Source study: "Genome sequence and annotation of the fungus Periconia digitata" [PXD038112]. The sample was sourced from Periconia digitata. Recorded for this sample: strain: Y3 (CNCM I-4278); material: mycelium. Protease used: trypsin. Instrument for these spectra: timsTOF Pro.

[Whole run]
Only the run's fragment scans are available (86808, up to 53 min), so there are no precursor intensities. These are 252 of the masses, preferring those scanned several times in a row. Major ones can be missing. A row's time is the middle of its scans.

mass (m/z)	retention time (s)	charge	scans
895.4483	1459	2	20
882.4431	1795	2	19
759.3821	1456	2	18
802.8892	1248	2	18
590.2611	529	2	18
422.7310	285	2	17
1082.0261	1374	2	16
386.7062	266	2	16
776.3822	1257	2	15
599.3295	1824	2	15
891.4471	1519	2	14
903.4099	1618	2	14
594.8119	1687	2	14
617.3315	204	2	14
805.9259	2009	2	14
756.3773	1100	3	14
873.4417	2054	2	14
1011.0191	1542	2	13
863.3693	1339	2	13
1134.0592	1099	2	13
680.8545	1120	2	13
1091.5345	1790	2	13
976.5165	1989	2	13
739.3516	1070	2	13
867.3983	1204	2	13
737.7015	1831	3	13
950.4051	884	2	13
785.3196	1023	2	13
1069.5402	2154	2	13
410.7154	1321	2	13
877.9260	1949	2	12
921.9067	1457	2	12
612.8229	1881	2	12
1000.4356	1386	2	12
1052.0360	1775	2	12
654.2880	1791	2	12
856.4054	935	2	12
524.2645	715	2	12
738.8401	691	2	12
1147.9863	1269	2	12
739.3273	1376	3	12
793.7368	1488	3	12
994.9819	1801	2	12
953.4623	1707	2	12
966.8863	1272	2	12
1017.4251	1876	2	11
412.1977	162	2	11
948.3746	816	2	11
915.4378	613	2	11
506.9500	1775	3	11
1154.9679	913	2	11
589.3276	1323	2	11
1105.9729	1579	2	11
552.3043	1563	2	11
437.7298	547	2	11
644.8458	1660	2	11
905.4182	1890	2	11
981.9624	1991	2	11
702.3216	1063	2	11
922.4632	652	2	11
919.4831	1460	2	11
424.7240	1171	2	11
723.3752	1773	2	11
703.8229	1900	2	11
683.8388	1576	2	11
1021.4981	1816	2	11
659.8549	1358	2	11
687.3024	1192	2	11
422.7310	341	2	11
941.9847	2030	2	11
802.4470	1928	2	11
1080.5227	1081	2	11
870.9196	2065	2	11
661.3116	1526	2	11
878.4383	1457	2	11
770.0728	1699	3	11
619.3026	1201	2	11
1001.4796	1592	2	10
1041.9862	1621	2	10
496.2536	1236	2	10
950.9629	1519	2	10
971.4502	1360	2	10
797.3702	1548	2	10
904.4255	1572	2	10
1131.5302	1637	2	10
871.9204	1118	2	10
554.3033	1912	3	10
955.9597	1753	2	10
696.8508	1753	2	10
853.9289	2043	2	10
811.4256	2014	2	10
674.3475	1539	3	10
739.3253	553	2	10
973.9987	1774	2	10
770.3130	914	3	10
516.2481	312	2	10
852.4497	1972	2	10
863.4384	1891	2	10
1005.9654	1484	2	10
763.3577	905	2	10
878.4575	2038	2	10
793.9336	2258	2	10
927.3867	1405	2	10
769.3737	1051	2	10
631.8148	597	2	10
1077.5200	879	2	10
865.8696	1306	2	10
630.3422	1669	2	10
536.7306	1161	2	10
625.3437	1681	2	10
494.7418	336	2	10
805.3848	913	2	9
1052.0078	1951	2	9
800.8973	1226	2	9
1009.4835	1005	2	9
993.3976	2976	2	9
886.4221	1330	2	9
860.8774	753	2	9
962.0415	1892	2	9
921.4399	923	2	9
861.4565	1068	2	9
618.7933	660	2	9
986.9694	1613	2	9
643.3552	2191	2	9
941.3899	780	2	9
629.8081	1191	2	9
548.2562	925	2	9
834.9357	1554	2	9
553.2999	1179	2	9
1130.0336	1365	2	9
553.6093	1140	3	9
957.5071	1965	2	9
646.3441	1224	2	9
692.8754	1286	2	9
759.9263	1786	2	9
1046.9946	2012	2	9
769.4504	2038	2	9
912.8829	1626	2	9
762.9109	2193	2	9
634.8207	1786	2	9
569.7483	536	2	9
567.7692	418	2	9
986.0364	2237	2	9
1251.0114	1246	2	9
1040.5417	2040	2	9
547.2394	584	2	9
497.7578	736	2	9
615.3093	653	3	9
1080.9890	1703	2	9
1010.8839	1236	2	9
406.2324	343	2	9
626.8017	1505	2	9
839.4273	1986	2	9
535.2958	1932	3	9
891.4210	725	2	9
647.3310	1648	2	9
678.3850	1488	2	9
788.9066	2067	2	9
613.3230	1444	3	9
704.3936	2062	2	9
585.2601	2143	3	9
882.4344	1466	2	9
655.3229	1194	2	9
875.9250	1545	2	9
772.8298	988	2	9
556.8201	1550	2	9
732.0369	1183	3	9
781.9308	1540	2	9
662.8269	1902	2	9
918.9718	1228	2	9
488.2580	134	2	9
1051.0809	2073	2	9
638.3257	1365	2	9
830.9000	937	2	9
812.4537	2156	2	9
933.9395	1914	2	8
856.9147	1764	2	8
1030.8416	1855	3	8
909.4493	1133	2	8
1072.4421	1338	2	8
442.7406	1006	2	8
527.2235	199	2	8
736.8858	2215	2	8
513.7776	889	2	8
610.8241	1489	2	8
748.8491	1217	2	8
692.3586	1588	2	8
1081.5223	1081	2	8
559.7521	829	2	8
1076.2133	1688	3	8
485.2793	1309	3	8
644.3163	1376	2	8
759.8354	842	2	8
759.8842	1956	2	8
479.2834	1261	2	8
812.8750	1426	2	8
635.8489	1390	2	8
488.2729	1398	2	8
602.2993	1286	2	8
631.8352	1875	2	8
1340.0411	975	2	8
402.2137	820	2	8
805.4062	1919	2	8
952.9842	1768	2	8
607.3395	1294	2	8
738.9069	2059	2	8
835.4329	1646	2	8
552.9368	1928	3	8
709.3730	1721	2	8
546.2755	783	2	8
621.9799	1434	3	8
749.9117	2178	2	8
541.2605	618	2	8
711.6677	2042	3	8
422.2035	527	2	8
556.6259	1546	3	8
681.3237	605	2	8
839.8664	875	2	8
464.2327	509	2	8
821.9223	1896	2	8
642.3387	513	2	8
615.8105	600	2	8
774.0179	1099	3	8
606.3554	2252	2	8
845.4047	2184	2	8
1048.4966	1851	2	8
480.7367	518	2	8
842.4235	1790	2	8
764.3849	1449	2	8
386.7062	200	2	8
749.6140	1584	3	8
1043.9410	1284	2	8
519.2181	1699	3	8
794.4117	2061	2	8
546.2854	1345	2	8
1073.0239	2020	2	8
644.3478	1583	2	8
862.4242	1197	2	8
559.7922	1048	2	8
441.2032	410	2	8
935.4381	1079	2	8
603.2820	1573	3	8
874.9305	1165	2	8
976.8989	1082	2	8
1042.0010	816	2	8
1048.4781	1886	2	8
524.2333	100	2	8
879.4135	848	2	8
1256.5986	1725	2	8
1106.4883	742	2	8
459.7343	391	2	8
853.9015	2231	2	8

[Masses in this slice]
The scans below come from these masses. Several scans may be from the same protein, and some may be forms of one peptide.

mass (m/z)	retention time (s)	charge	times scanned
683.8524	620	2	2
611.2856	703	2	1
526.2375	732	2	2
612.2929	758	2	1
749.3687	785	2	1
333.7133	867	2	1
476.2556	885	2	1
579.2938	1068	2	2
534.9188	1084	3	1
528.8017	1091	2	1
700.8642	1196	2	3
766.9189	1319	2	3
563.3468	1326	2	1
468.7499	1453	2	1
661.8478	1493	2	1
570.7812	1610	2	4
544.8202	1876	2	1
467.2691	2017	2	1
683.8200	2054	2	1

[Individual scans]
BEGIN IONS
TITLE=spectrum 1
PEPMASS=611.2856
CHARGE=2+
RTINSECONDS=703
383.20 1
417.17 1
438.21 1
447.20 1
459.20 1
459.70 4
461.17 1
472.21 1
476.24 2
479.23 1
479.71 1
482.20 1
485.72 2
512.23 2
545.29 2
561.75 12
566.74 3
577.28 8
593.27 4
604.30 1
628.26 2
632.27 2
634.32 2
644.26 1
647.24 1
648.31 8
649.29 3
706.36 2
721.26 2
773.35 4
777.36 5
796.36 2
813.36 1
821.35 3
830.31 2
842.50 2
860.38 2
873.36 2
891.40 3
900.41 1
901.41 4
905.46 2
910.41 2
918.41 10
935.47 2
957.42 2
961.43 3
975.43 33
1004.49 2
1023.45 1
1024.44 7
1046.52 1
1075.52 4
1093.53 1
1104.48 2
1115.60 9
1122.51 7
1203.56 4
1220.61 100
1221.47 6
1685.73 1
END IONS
Peak annotations: 975.43 y9, 561.75 y10++, 918.41 y8, 1122.51 y10, 459.70 y8++, 821.35 y7, 961.43 b9, 1104.48 y10-H2O, 476.24 y4, 957.42 y9-H2O, 479.71 y9-NH3++, 900.41 y8-H2O, 383.20 b4-H2O, 417.17 internal-FGPD, 479.23 y9-H2O++
Possible sequences:
  VFGPDETQSNK 0.98
Source protein: Phosphoketolase (PDIGIT_LOCUS8069, A0A9W4UGN9)
Likely interfering peptide: AQNNFNEAMGK/2 at m/z 612.27, with 649.29 y6, 796.36 y7, 910.41 y8, 1024.44 y9

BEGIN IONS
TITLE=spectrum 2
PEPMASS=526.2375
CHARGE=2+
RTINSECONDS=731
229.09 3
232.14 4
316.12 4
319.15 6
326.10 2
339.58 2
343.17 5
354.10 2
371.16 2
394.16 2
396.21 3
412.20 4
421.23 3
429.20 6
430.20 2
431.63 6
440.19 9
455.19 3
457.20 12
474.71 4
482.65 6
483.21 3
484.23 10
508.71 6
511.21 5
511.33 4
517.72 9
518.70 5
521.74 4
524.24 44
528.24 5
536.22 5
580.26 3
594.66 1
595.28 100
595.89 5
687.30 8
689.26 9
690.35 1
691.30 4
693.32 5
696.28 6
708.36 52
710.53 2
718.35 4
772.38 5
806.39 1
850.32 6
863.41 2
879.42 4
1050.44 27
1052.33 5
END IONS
Peak annotations: 595.28 y5, 708.36 y6, 524.24 y4, 457.20 b5, 517.72 prec-NH3++, 429.20 a5, 343.17 y3-H2O, 511.21 b6-NH3, 528.24 b6, 879.42 y8, 232.14 y2, 691.30 b7, 690.35 y6-H2O
Possible sequences:
  DGGNLAYEGR 0.99
Source protein: Phosphoketolase (PDIGIT_LOCUS8069, A0A9W4UGN9)

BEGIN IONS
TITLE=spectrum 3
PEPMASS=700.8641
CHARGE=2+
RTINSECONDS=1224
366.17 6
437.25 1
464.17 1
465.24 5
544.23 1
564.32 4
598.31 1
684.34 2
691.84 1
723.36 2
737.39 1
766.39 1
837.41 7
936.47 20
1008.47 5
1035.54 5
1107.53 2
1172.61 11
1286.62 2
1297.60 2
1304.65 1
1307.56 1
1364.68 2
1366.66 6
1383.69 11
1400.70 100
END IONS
Peak annotations: 1400.70 prec, 936.47 y9, 1172.61 y11, 837.41 y8, 366.17 b3, 1008.47 b10, 1035.54 y10, 465.24 b4, 564.32 b5, 1107.53 b11, 723.36 y7, 437.25 a4, 691.84 prec-H2O++
Possible sequences:
  LDHVVNSAGDVFK 0.90
Source protein: NAD(P)-binding protein (PDIGIT_LOCUS2194, A0A9W4XEV5)

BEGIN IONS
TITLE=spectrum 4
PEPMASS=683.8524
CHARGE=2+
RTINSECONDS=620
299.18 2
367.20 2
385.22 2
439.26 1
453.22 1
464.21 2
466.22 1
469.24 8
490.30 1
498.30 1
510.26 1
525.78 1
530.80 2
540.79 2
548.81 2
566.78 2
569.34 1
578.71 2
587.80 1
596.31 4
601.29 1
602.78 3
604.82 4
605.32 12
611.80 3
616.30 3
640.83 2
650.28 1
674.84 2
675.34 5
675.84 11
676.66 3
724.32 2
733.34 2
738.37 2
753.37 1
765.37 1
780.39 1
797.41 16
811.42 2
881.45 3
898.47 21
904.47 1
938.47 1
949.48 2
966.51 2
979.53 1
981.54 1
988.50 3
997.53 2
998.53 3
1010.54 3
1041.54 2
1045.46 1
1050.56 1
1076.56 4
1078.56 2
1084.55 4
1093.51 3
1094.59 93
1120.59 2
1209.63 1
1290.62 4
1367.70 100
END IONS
Peak annotations: 1094.59 y11, 898.47 y9, 797.41 y8, 469.24 b5, 675.34 prec-NH3++, 596.31 y12-NH3++, 604.82 y12++, 1076.56 y11-H2O, 881.45 y9-NH3, 367.20 y3-H2O, 674.84 prec-H2O++, 997.53 y10, 385.22 y3, 724.32 b8-NH3, 780.39 y8-NH3, 569.34 y5, 498.30 y4, 979.53 y10-H2O
Possible sequences:
  SANPVTNGGALTHK 0.99
Source protein: Phosphoketolase (PDIGIT_LOCUS8069, A0A9W4UGN9)

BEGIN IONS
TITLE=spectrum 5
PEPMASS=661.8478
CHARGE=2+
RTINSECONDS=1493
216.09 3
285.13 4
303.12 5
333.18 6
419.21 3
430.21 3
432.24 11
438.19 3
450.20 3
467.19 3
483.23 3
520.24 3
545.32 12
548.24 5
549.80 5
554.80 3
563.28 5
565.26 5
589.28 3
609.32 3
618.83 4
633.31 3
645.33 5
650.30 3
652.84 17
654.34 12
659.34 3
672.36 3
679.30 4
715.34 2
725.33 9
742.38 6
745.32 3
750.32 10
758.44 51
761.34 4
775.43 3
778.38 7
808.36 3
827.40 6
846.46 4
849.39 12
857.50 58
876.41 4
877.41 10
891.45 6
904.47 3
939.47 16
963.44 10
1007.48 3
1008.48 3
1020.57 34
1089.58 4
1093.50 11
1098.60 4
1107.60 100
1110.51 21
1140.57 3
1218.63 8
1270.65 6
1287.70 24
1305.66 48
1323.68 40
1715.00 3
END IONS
Peak annotations: 1107.60 y10, 857.50 y8, 758.44 y7, 1020.57 y9, 652.84 prec-H2O++, 545.32 y5, 432.24 y4, 1218.63 y11-NH3, 778.38 b7, 891.45 b8, 303.12 b3, 565.26 b5, 1089.58 y10-H2O, 761.34 b7-NH3, 679.30 b6, 609.32 y11-H2O++
Possible sequences:
  SQSYVNVIVADK 0.99
Source protein: Phosphoketolase (PDIGIT_LOCUS8069, A0A9W4UGN9)

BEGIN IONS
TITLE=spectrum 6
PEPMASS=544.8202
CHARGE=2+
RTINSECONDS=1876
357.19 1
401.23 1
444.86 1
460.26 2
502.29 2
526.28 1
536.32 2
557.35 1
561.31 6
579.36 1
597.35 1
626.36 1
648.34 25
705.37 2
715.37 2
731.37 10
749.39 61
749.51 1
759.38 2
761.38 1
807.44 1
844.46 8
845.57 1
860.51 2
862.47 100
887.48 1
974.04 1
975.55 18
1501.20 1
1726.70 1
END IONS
Peak annotations: 862.47 y7, 749.39 y6, 648.34 y5, 975.55 y8, 731.37 y6-H2O, 844.46 y7-H2O, 561.31 y4
Possible sequences:
  ILLTSTVWR 0.99
Source protein: Phosphoketolase (PDIGIT_LOCUS8069, A0A9W4UGN9)

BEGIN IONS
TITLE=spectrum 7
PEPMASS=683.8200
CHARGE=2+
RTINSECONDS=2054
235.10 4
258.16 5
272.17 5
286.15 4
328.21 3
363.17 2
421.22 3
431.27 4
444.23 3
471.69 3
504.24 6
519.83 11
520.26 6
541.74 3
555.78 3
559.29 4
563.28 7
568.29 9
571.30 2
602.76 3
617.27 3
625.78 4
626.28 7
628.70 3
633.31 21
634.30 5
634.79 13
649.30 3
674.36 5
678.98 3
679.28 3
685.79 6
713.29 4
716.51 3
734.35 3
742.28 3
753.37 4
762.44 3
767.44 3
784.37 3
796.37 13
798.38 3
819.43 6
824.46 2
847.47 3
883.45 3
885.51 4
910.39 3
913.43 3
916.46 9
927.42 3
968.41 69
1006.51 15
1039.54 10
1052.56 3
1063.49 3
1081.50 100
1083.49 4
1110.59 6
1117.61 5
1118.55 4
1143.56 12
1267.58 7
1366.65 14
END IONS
Peak annotations: 1081.50 y9, 968.41 y8, 633.31 y5, 1366.65 prec, 796.37 y6, 1267.58 y10, 634.30 y10++, 258.16 a2, 286.15 b2, 625.78 y10-NH3++, 734.35 b6, 1063.49 y9-H2O, 571.30 b5
Possible sequences:
  VWLGDYLEEDK 0.99
Source protein: Phosphoketolase (PDIGIT_LOCUS8069, A0A9W4UGN9)

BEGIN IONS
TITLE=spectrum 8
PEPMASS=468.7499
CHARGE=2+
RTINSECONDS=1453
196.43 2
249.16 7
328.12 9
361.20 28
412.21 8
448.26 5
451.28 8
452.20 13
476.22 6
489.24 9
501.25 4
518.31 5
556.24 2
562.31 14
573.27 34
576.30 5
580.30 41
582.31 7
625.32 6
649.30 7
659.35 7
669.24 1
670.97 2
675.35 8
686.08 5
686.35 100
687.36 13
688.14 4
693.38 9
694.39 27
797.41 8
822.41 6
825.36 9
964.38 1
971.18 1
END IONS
Peak annotations: 686.35 y5, 573.27 y4, 361.20 y2, 412.21 y6++, 476.22 y3, 576.30 b5, 556.24 y4-NH3
Possible sequences:
  LHLPDWR 0.99
Source protein: Phosphoketolase (PDIGIT_LOCUS8069, A0A9W4UGN9)

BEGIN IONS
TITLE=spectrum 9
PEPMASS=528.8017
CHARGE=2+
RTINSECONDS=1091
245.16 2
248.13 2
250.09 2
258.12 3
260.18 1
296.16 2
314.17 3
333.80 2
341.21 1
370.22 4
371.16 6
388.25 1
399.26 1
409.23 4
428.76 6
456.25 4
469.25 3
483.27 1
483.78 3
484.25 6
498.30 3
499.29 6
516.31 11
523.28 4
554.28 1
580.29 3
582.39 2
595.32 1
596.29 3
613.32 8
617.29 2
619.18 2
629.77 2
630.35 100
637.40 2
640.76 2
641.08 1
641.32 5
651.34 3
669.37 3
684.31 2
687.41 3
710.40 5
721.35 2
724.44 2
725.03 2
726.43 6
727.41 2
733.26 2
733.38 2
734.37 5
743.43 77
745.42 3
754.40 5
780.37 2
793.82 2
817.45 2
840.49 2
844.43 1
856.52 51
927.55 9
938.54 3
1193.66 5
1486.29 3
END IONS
Peak annotations: 630.35 y5, 743.43 y6, 856.52 y7, 516.31 y4, 927.55 y8, 613.32 y5-NH3, 371.16 internal-NQQ, 499.29 y4-NH3, 484.25 internal-LNQQ, 428.76 y7++, 523.28 b5-H2O, 314.17 b3, 498.30 y4-H2O, 651.34 b6-H2O, 780.37 b7-NH3, 296.16 b3-H2O, 341.21 internal-LLN, 388.25 y3
Possible sequences:
  EALLNQQIK 0.99
Source protein: Phosphoketolase (PDIGIT_LOCUS8069, A0A9W4UGN9)

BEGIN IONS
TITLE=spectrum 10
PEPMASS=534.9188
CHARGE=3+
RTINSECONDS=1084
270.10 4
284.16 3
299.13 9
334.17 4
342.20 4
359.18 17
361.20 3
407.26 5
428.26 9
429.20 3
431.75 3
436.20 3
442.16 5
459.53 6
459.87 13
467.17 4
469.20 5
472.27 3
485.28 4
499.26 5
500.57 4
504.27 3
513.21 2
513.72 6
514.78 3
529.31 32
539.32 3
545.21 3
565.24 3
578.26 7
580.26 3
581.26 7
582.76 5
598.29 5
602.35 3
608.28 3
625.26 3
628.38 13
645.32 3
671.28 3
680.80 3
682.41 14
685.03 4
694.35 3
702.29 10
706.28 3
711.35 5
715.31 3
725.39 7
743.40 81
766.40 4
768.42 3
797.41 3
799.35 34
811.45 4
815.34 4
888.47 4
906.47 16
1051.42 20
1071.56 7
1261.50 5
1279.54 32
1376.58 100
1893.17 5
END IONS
Peak annotations: 1376.58 y12, 799.35 y7, 1279.54 y11, 1051.42 y9, 702.29 y6, 459.53 y12+++, 582.76 y10++, 1261.50 y11-H2O, 565.24 y5
Possible sequences:
  LIPDIDHPHGMSDR 0.99
Source protein: Phosphoketolase (PDIGIT_LOCUS8069, A0A9W4UGN9)
Likely interfering peptide: YYDVTPVGR/2 at m/z 535.27, with 428.26 y4, 442.16 b3, 529.31 y5, 628.38 y6, 743.40 y7

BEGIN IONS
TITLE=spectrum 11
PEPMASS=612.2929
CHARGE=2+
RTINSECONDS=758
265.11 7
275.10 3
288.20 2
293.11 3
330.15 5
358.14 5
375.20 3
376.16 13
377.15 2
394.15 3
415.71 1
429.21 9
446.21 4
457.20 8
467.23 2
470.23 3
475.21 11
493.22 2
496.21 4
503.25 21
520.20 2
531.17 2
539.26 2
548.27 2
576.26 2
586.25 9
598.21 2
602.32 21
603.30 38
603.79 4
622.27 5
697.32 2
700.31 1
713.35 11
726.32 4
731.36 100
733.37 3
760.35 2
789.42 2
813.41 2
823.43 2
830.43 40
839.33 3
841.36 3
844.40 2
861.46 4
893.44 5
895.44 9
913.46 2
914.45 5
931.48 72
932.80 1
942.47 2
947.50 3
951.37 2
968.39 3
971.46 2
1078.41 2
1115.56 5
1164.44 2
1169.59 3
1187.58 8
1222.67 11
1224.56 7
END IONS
Peak annotations: 731.36 y7, 931.48 y9, 830.43 y8, 603.30 prec-H2O++, 602.32 y6, 503.25 y5, 713.35 y7-H2O, 475.21 b4-H2O, 265.11 a2, 914.45 y9-NH3, 622.27 b5, 603.79 prec-NH3++, 275.10 b2-H2O, 293.11 b2, 375.20 y4, 394.15 b3, 813.41 y8-NH3, 913.46 y9-H2O, 493.22 b4, 539.26 y10-NH3++, 415.71 y8++
Possible sequences:
  EYTVEVQNGGK 0.99
Source protein: Phosphoketolase (PDIGIT_LOCUS8069, A0A9W4UGN9)

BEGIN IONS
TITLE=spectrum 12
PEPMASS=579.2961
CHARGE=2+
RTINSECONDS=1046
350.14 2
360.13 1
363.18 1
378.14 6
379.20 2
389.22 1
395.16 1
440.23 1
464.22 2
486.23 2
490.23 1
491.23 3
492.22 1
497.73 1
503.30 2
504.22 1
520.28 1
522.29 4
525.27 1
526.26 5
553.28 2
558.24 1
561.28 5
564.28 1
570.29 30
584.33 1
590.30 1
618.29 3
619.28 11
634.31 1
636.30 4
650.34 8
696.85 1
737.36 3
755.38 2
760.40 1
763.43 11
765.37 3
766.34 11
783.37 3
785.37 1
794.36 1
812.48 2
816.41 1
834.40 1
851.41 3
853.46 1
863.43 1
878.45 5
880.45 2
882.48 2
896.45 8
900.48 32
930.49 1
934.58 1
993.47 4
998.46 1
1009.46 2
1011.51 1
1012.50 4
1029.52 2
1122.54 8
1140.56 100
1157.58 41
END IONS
Peak annotations: 1157.58 prec, 900.48 y7, 570.29 prec-H2O++, 766.34 b6-NH3, 763.43 y6, 619.28 b5-NH3, 896.45 b7, 650.34 y5, 378.14 b3-NH3, 878.45 b7-H2O, 522.29 y4, 636.30 b5, 993.47 b8-H2O, 1012.50 y8-NH3, 765.37 b6-H2O, 618.29 b5-H2O, 783.37 b6, 882.48 y7-H2O, 1029.52 y8, 755.38 a6, 379.20 internal-HLQ, 395.16 b3, 490.23 b4-H2O, 1011.51 y8-H2O, 497.73 b8-NH3++
Possible sequences:
  QEHLQFLDK 0.99
Source protein: Phosphoketolase (PDIGIT_LOCUS8069, A0A9W4UGN9)

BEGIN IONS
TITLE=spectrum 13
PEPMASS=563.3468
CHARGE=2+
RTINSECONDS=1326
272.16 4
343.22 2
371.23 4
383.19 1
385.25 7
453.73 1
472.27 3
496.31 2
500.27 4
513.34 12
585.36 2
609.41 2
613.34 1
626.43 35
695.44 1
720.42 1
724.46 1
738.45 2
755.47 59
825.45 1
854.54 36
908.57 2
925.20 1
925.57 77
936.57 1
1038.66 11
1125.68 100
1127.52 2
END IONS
Peak annotations: 1125.68 prec, 925.57 y8, 755.47 y6, 854.54 y7, 626.43 y5, 513.34 y4, 1038.66 y9, 385.25 y3, 500.27 b5, 272.16 b3, 371.23 b4, 472.27 a5, 585.36 a6, 738.45 y6-NH3, 496.31 y4-NH3, 613.34 b6
Possible sequences:
  SLAVELKPIR 0.99
Source protein: NAD(P)-binding protein (PDIGIT_LOCUS2194, A0A9W4XEV5)

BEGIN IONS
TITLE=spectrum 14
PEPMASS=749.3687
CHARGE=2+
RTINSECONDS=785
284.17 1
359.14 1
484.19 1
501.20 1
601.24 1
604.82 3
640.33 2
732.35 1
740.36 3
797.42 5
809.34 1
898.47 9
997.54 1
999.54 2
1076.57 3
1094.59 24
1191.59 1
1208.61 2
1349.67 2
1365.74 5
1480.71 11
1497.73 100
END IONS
Relative to scan 4, this peptide measures about 131.03 Da heavier. Recurring here: that scan's y8, y9, y10, y11 and y12++.
Peak annotations: 1497.73 prec, 1094.59 y11, 898.47 y9, 797.42 y8, 604.82 y12++, 740.36 prec-H2O++, 1076.57 y11-H2O, 1208.61 y12, 640.33 y13++, 1349.67 y14-NH3, 501.20 b5, 484.19 b5-NH3, 1191.59 y12-NH3, 284.17 y2, 997.54 y10
Possible sequences:
  MSANPVTNGGALTHK 0.90
Source protein: Phosphoketolase (PDIGIT_LOCUS8069, A0A9W4UGN9)

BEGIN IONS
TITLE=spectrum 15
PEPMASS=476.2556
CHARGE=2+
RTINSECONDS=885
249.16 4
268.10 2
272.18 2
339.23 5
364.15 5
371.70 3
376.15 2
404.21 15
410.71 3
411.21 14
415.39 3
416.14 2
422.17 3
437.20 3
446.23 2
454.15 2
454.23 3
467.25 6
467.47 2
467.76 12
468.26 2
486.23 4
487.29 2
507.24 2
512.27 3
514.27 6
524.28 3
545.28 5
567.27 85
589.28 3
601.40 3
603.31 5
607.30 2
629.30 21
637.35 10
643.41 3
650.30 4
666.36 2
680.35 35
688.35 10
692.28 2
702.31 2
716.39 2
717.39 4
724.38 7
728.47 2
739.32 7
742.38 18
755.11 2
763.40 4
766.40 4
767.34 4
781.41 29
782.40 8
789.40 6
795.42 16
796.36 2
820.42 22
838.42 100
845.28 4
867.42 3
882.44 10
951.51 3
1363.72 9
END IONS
Peak annotations: 838.42 y8, 567.27 y5, 680.35 y6, 781.41 y7, 820.42 y8-H2O, 404.21 y4, 411.21 y8-NH3++, 467.76 prec-NH3++, 467.25 prec-H2O++, 364.15 internal-YEA, 763.40 y7-H2O, 410.71 y8-H2O++, 951.51 prec, 507.24 internal-TIYE
Possible sequences:
  LGTIYEAGK 0.95
Source protein: Phosphoketolase (PDIGIT_LOCUS8069, A0A9W4UGN9)

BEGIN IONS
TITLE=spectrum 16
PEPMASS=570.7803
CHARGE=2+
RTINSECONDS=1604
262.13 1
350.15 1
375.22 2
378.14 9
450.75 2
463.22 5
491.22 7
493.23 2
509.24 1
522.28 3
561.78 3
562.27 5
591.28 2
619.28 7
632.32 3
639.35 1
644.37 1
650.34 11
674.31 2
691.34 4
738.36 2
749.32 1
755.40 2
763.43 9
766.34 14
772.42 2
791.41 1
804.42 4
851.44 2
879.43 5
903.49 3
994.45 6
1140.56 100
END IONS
Compared with scan 12, the neutral mass is about 17.03 Da lighter. Recurring here: scan 12's y4, y5 and y6. Moved by the same mass: scan 12's b3 to 378.14, b5 to 619.28, b6 to 766.34, b7 to 879.43.
Peak annotations: 1140.56 prec, 766.34 b6, 650.34 y5, 763.43 y6, 378.14 b3, 619.28 b5, 491.22 b4, 994.45 b8, 879.43 b7, 562.27 prec-NH3++, 463.22 a4, 561.78 prec-H2O++, 522.28 y4, 450.75 y7++, 591.28 a5, 375.22 y3, 749.32 b6-NH3
Possible sequences:
  (pyro)-QEHLQFLDK 0.99
Source protein: Phosphoketolase (PDIGIT_LOCUS8069, A0A9W4UGN9)

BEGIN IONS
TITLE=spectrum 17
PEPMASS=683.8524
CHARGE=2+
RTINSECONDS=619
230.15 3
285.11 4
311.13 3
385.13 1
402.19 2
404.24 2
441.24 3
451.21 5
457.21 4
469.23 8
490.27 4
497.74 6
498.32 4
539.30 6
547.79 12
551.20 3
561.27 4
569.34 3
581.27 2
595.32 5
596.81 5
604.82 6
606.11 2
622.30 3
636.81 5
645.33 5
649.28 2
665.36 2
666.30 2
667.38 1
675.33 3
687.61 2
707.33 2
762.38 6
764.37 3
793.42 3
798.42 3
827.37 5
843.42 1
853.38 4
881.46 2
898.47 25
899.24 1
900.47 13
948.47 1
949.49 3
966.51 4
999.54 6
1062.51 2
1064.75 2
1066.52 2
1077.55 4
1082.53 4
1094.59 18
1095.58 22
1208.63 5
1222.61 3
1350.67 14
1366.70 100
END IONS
Same precursor as scan 4 and at about the same time. Recurring here: that scan's b5, y5, y9, y11 and y12++.
Peak annotations: 1366.70 prec, 898.47 y9, 1095.58 y11 13C, 1094.59 y11, 547.79 y11++, 469.23 b5, 604.82 y12++, 1208.63 y12, 490.27 y10-H2O++, 1077.55 y11-NH3, 675.33 prec-NH3++, 569.34 y5, 441.24 a5, 881.46 y9-NH3, 665.36 y7-H2O, 1066.52 b12-NH3, 666.30 b7-H2O
Possible sequences:
  SANPVTNGGALTHK 0.70
Source protein: Phosphoketolase (PDIGIT_LOCUS8069, A0A9W4UGN9), if the peptide is right

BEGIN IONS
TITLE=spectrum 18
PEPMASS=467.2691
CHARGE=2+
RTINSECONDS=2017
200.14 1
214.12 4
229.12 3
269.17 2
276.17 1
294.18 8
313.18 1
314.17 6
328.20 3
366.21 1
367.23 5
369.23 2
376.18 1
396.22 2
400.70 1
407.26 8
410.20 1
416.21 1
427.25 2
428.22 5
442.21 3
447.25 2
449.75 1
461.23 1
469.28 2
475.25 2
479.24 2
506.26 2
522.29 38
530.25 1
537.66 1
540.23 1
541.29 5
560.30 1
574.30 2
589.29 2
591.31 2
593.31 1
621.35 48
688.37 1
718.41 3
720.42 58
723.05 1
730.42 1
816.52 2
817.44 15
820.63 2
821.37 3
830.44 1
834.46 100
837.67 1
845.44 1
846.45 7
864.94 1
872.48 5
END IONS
Peak annotations: 834.46 y7, 720.42 y6, 621.35 y5, 522.29 y4, 817.44 y7-NH3, 407.26 y3, 294.18 y2, 314.17 internal-VVD, 214.12 b2, 229.12 internal-DL, 475.25 internal-VDLF, 427.25 internal-VVDL, 313.18 b3, 376.18 internal-DLF, 276.17 y2-H2O
Possible sequences:
  VNVVDLFK 0.99
Source protein: Phosphoketolase (PDIGIT_LOCUS8069, A0A9W4UGN9)

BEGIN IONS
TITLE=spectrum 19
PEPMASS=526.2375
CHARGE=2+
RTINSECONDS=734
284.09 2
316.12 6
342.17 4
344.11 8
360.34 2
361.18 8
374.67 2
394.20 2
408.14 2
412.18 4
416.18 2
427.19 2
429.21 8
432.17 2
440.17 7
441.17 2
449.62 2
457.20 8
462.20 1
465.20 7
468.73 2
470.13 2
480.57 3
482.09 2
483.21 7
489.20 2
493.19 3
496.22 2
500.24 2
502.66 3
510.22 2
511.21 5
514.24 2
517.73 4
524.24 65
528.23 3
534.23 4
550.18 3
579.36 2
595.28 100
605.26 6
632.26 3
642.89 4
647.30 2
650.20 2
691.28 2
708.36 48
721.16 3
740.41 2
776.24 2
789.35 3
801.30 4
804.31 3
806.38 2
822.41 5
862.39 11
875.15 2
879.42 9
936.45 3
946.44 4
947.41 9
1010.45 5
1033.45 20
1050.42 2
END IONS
The same precursor as scan 2 and at about the same time. Recurring here: that scan's b5, b6, y4, y5, y6 and y8.
Peak annotations: 595.28 y5, 524.24 y4, 708.36 y6, 862.39 y8-NH3, 879.42 y8, 457.20 b5, 429.21 a5, 344.11 b4, 361.18 y3, 440.17 b5-NH3, 316.12 a4, 511.21 b6-NH3, 822.41 y7, 342.17 internal-GGNL, 517.73 prec-NH3++, 936.45 y9, 528.23 b6, 468.73 y9++, 510.22 b6-H2O, 500.24 a6
Possible sequences:
  DGGNLAYEGR 0.99
Source protein: Phosphoketolase (PDIGIT_LOCUS8069, A0A9W4UGN9)

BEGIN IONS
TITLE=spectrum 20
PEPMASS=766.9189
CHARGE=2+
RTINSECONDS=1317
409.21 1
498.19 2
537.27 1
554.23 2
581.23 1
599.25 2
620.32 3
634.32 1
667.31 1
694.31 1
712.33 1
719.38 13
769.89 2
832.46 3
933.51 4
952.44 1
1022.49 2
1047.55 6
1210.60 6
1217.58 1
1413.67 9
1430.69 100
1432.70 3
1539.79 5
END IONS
Peak annotations: no ion series assigned
Possible sequences: none found

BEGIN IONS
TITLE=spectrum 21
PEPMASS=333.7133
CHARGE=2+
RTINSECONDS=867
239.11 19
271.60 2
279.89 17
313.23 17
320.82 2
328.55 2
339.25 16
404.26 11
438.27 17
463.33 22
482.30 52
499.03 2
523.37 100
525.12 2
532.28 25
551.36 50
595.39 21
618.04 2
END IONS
Peak annotations: no ion series assigned
Possible sequences: unknown

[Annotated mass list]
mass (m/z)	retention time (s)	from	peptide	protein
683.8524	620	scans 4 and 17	SANPVTNGGALTHK	Phosphoketolase (A0A9W4UGN9)
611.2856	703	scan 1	VFGPDETQSNK	Phosphoketolase (A0A9W4UGN9)
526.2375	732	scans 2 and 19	DGGNLAYEGR	Phosphoketolase (A0A9W4UGN9)
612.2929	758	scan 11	EYTVEVQNGGK	Phosphoketolase (A0A9W4UGN9)
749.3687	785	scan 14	MSANPVTNGGALTHK	Phosphoketolase (A0A9W4UGN9)
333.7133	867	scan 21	unknown	-
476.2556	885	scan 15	LGTIYEAGK	Phosphoketolase (A0A9W4UGN9)
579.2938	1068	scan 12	QEHLQFLDK	Phosphoketolase (A0A9W4UGN9)
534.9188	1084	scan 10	LIPDIDHPHGMSDR	Phosphoketolase (A0A9W4UGN9)
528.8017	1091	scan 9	EALLNQQIK	Phosphoketolase (A0A9W4UGN9)
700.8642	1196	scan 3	LDHVVNSAGDVFK	NAD(P)-binding protein (A0A9W4XEV5)
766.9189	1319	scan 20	unknown	-
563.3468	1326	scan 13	SLAVELKPIR	NAD(P)-binding protein (A0A9W4XEV5)
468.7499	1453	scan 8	LHLPDWR	Phosphoketolase (A0A9W4UGN9)
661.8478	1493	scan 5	SQSYVNVIVADK	Phosphoketolase (A0A9W4UGN9)
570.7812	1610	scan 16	(pyro)-QEHLQFLDK	Phosphoketolase (A0A9W4UGN9)
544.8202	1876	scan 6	ILLTSTVWR	Phosphoketolase (A0A9W4UGN9)
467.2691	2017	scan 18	VNVVDLFK	Phosphoketolase (A0A9W4UGN9)
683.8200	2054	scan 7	VWLGDYLEEDK	Phosphoketolase (A0A9W4UGN9)

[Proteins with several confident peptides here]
- Scans 1, 2, 4, 5, 6, 7, 8, 9, 10, 11, 12, 14, 15, 16, 18 and 19: 14 peptides of Phosphoketolase (PDIGIT_LOCUS8069, A0A9W4UGN9). These scans cover residues 382-414, 440-459, 461-481, 545-553, 599-619, 678-699 and 783-791 of its 813 residues. Scan 17 may belong here too.
- Scans 3 and 13: 2 peptides of NAD(P)-binding protein (PDIGIT_LOCUS2194, A0A9W4XEV5). These scans cover residues 98-110 and 185-194 of its 266 residues.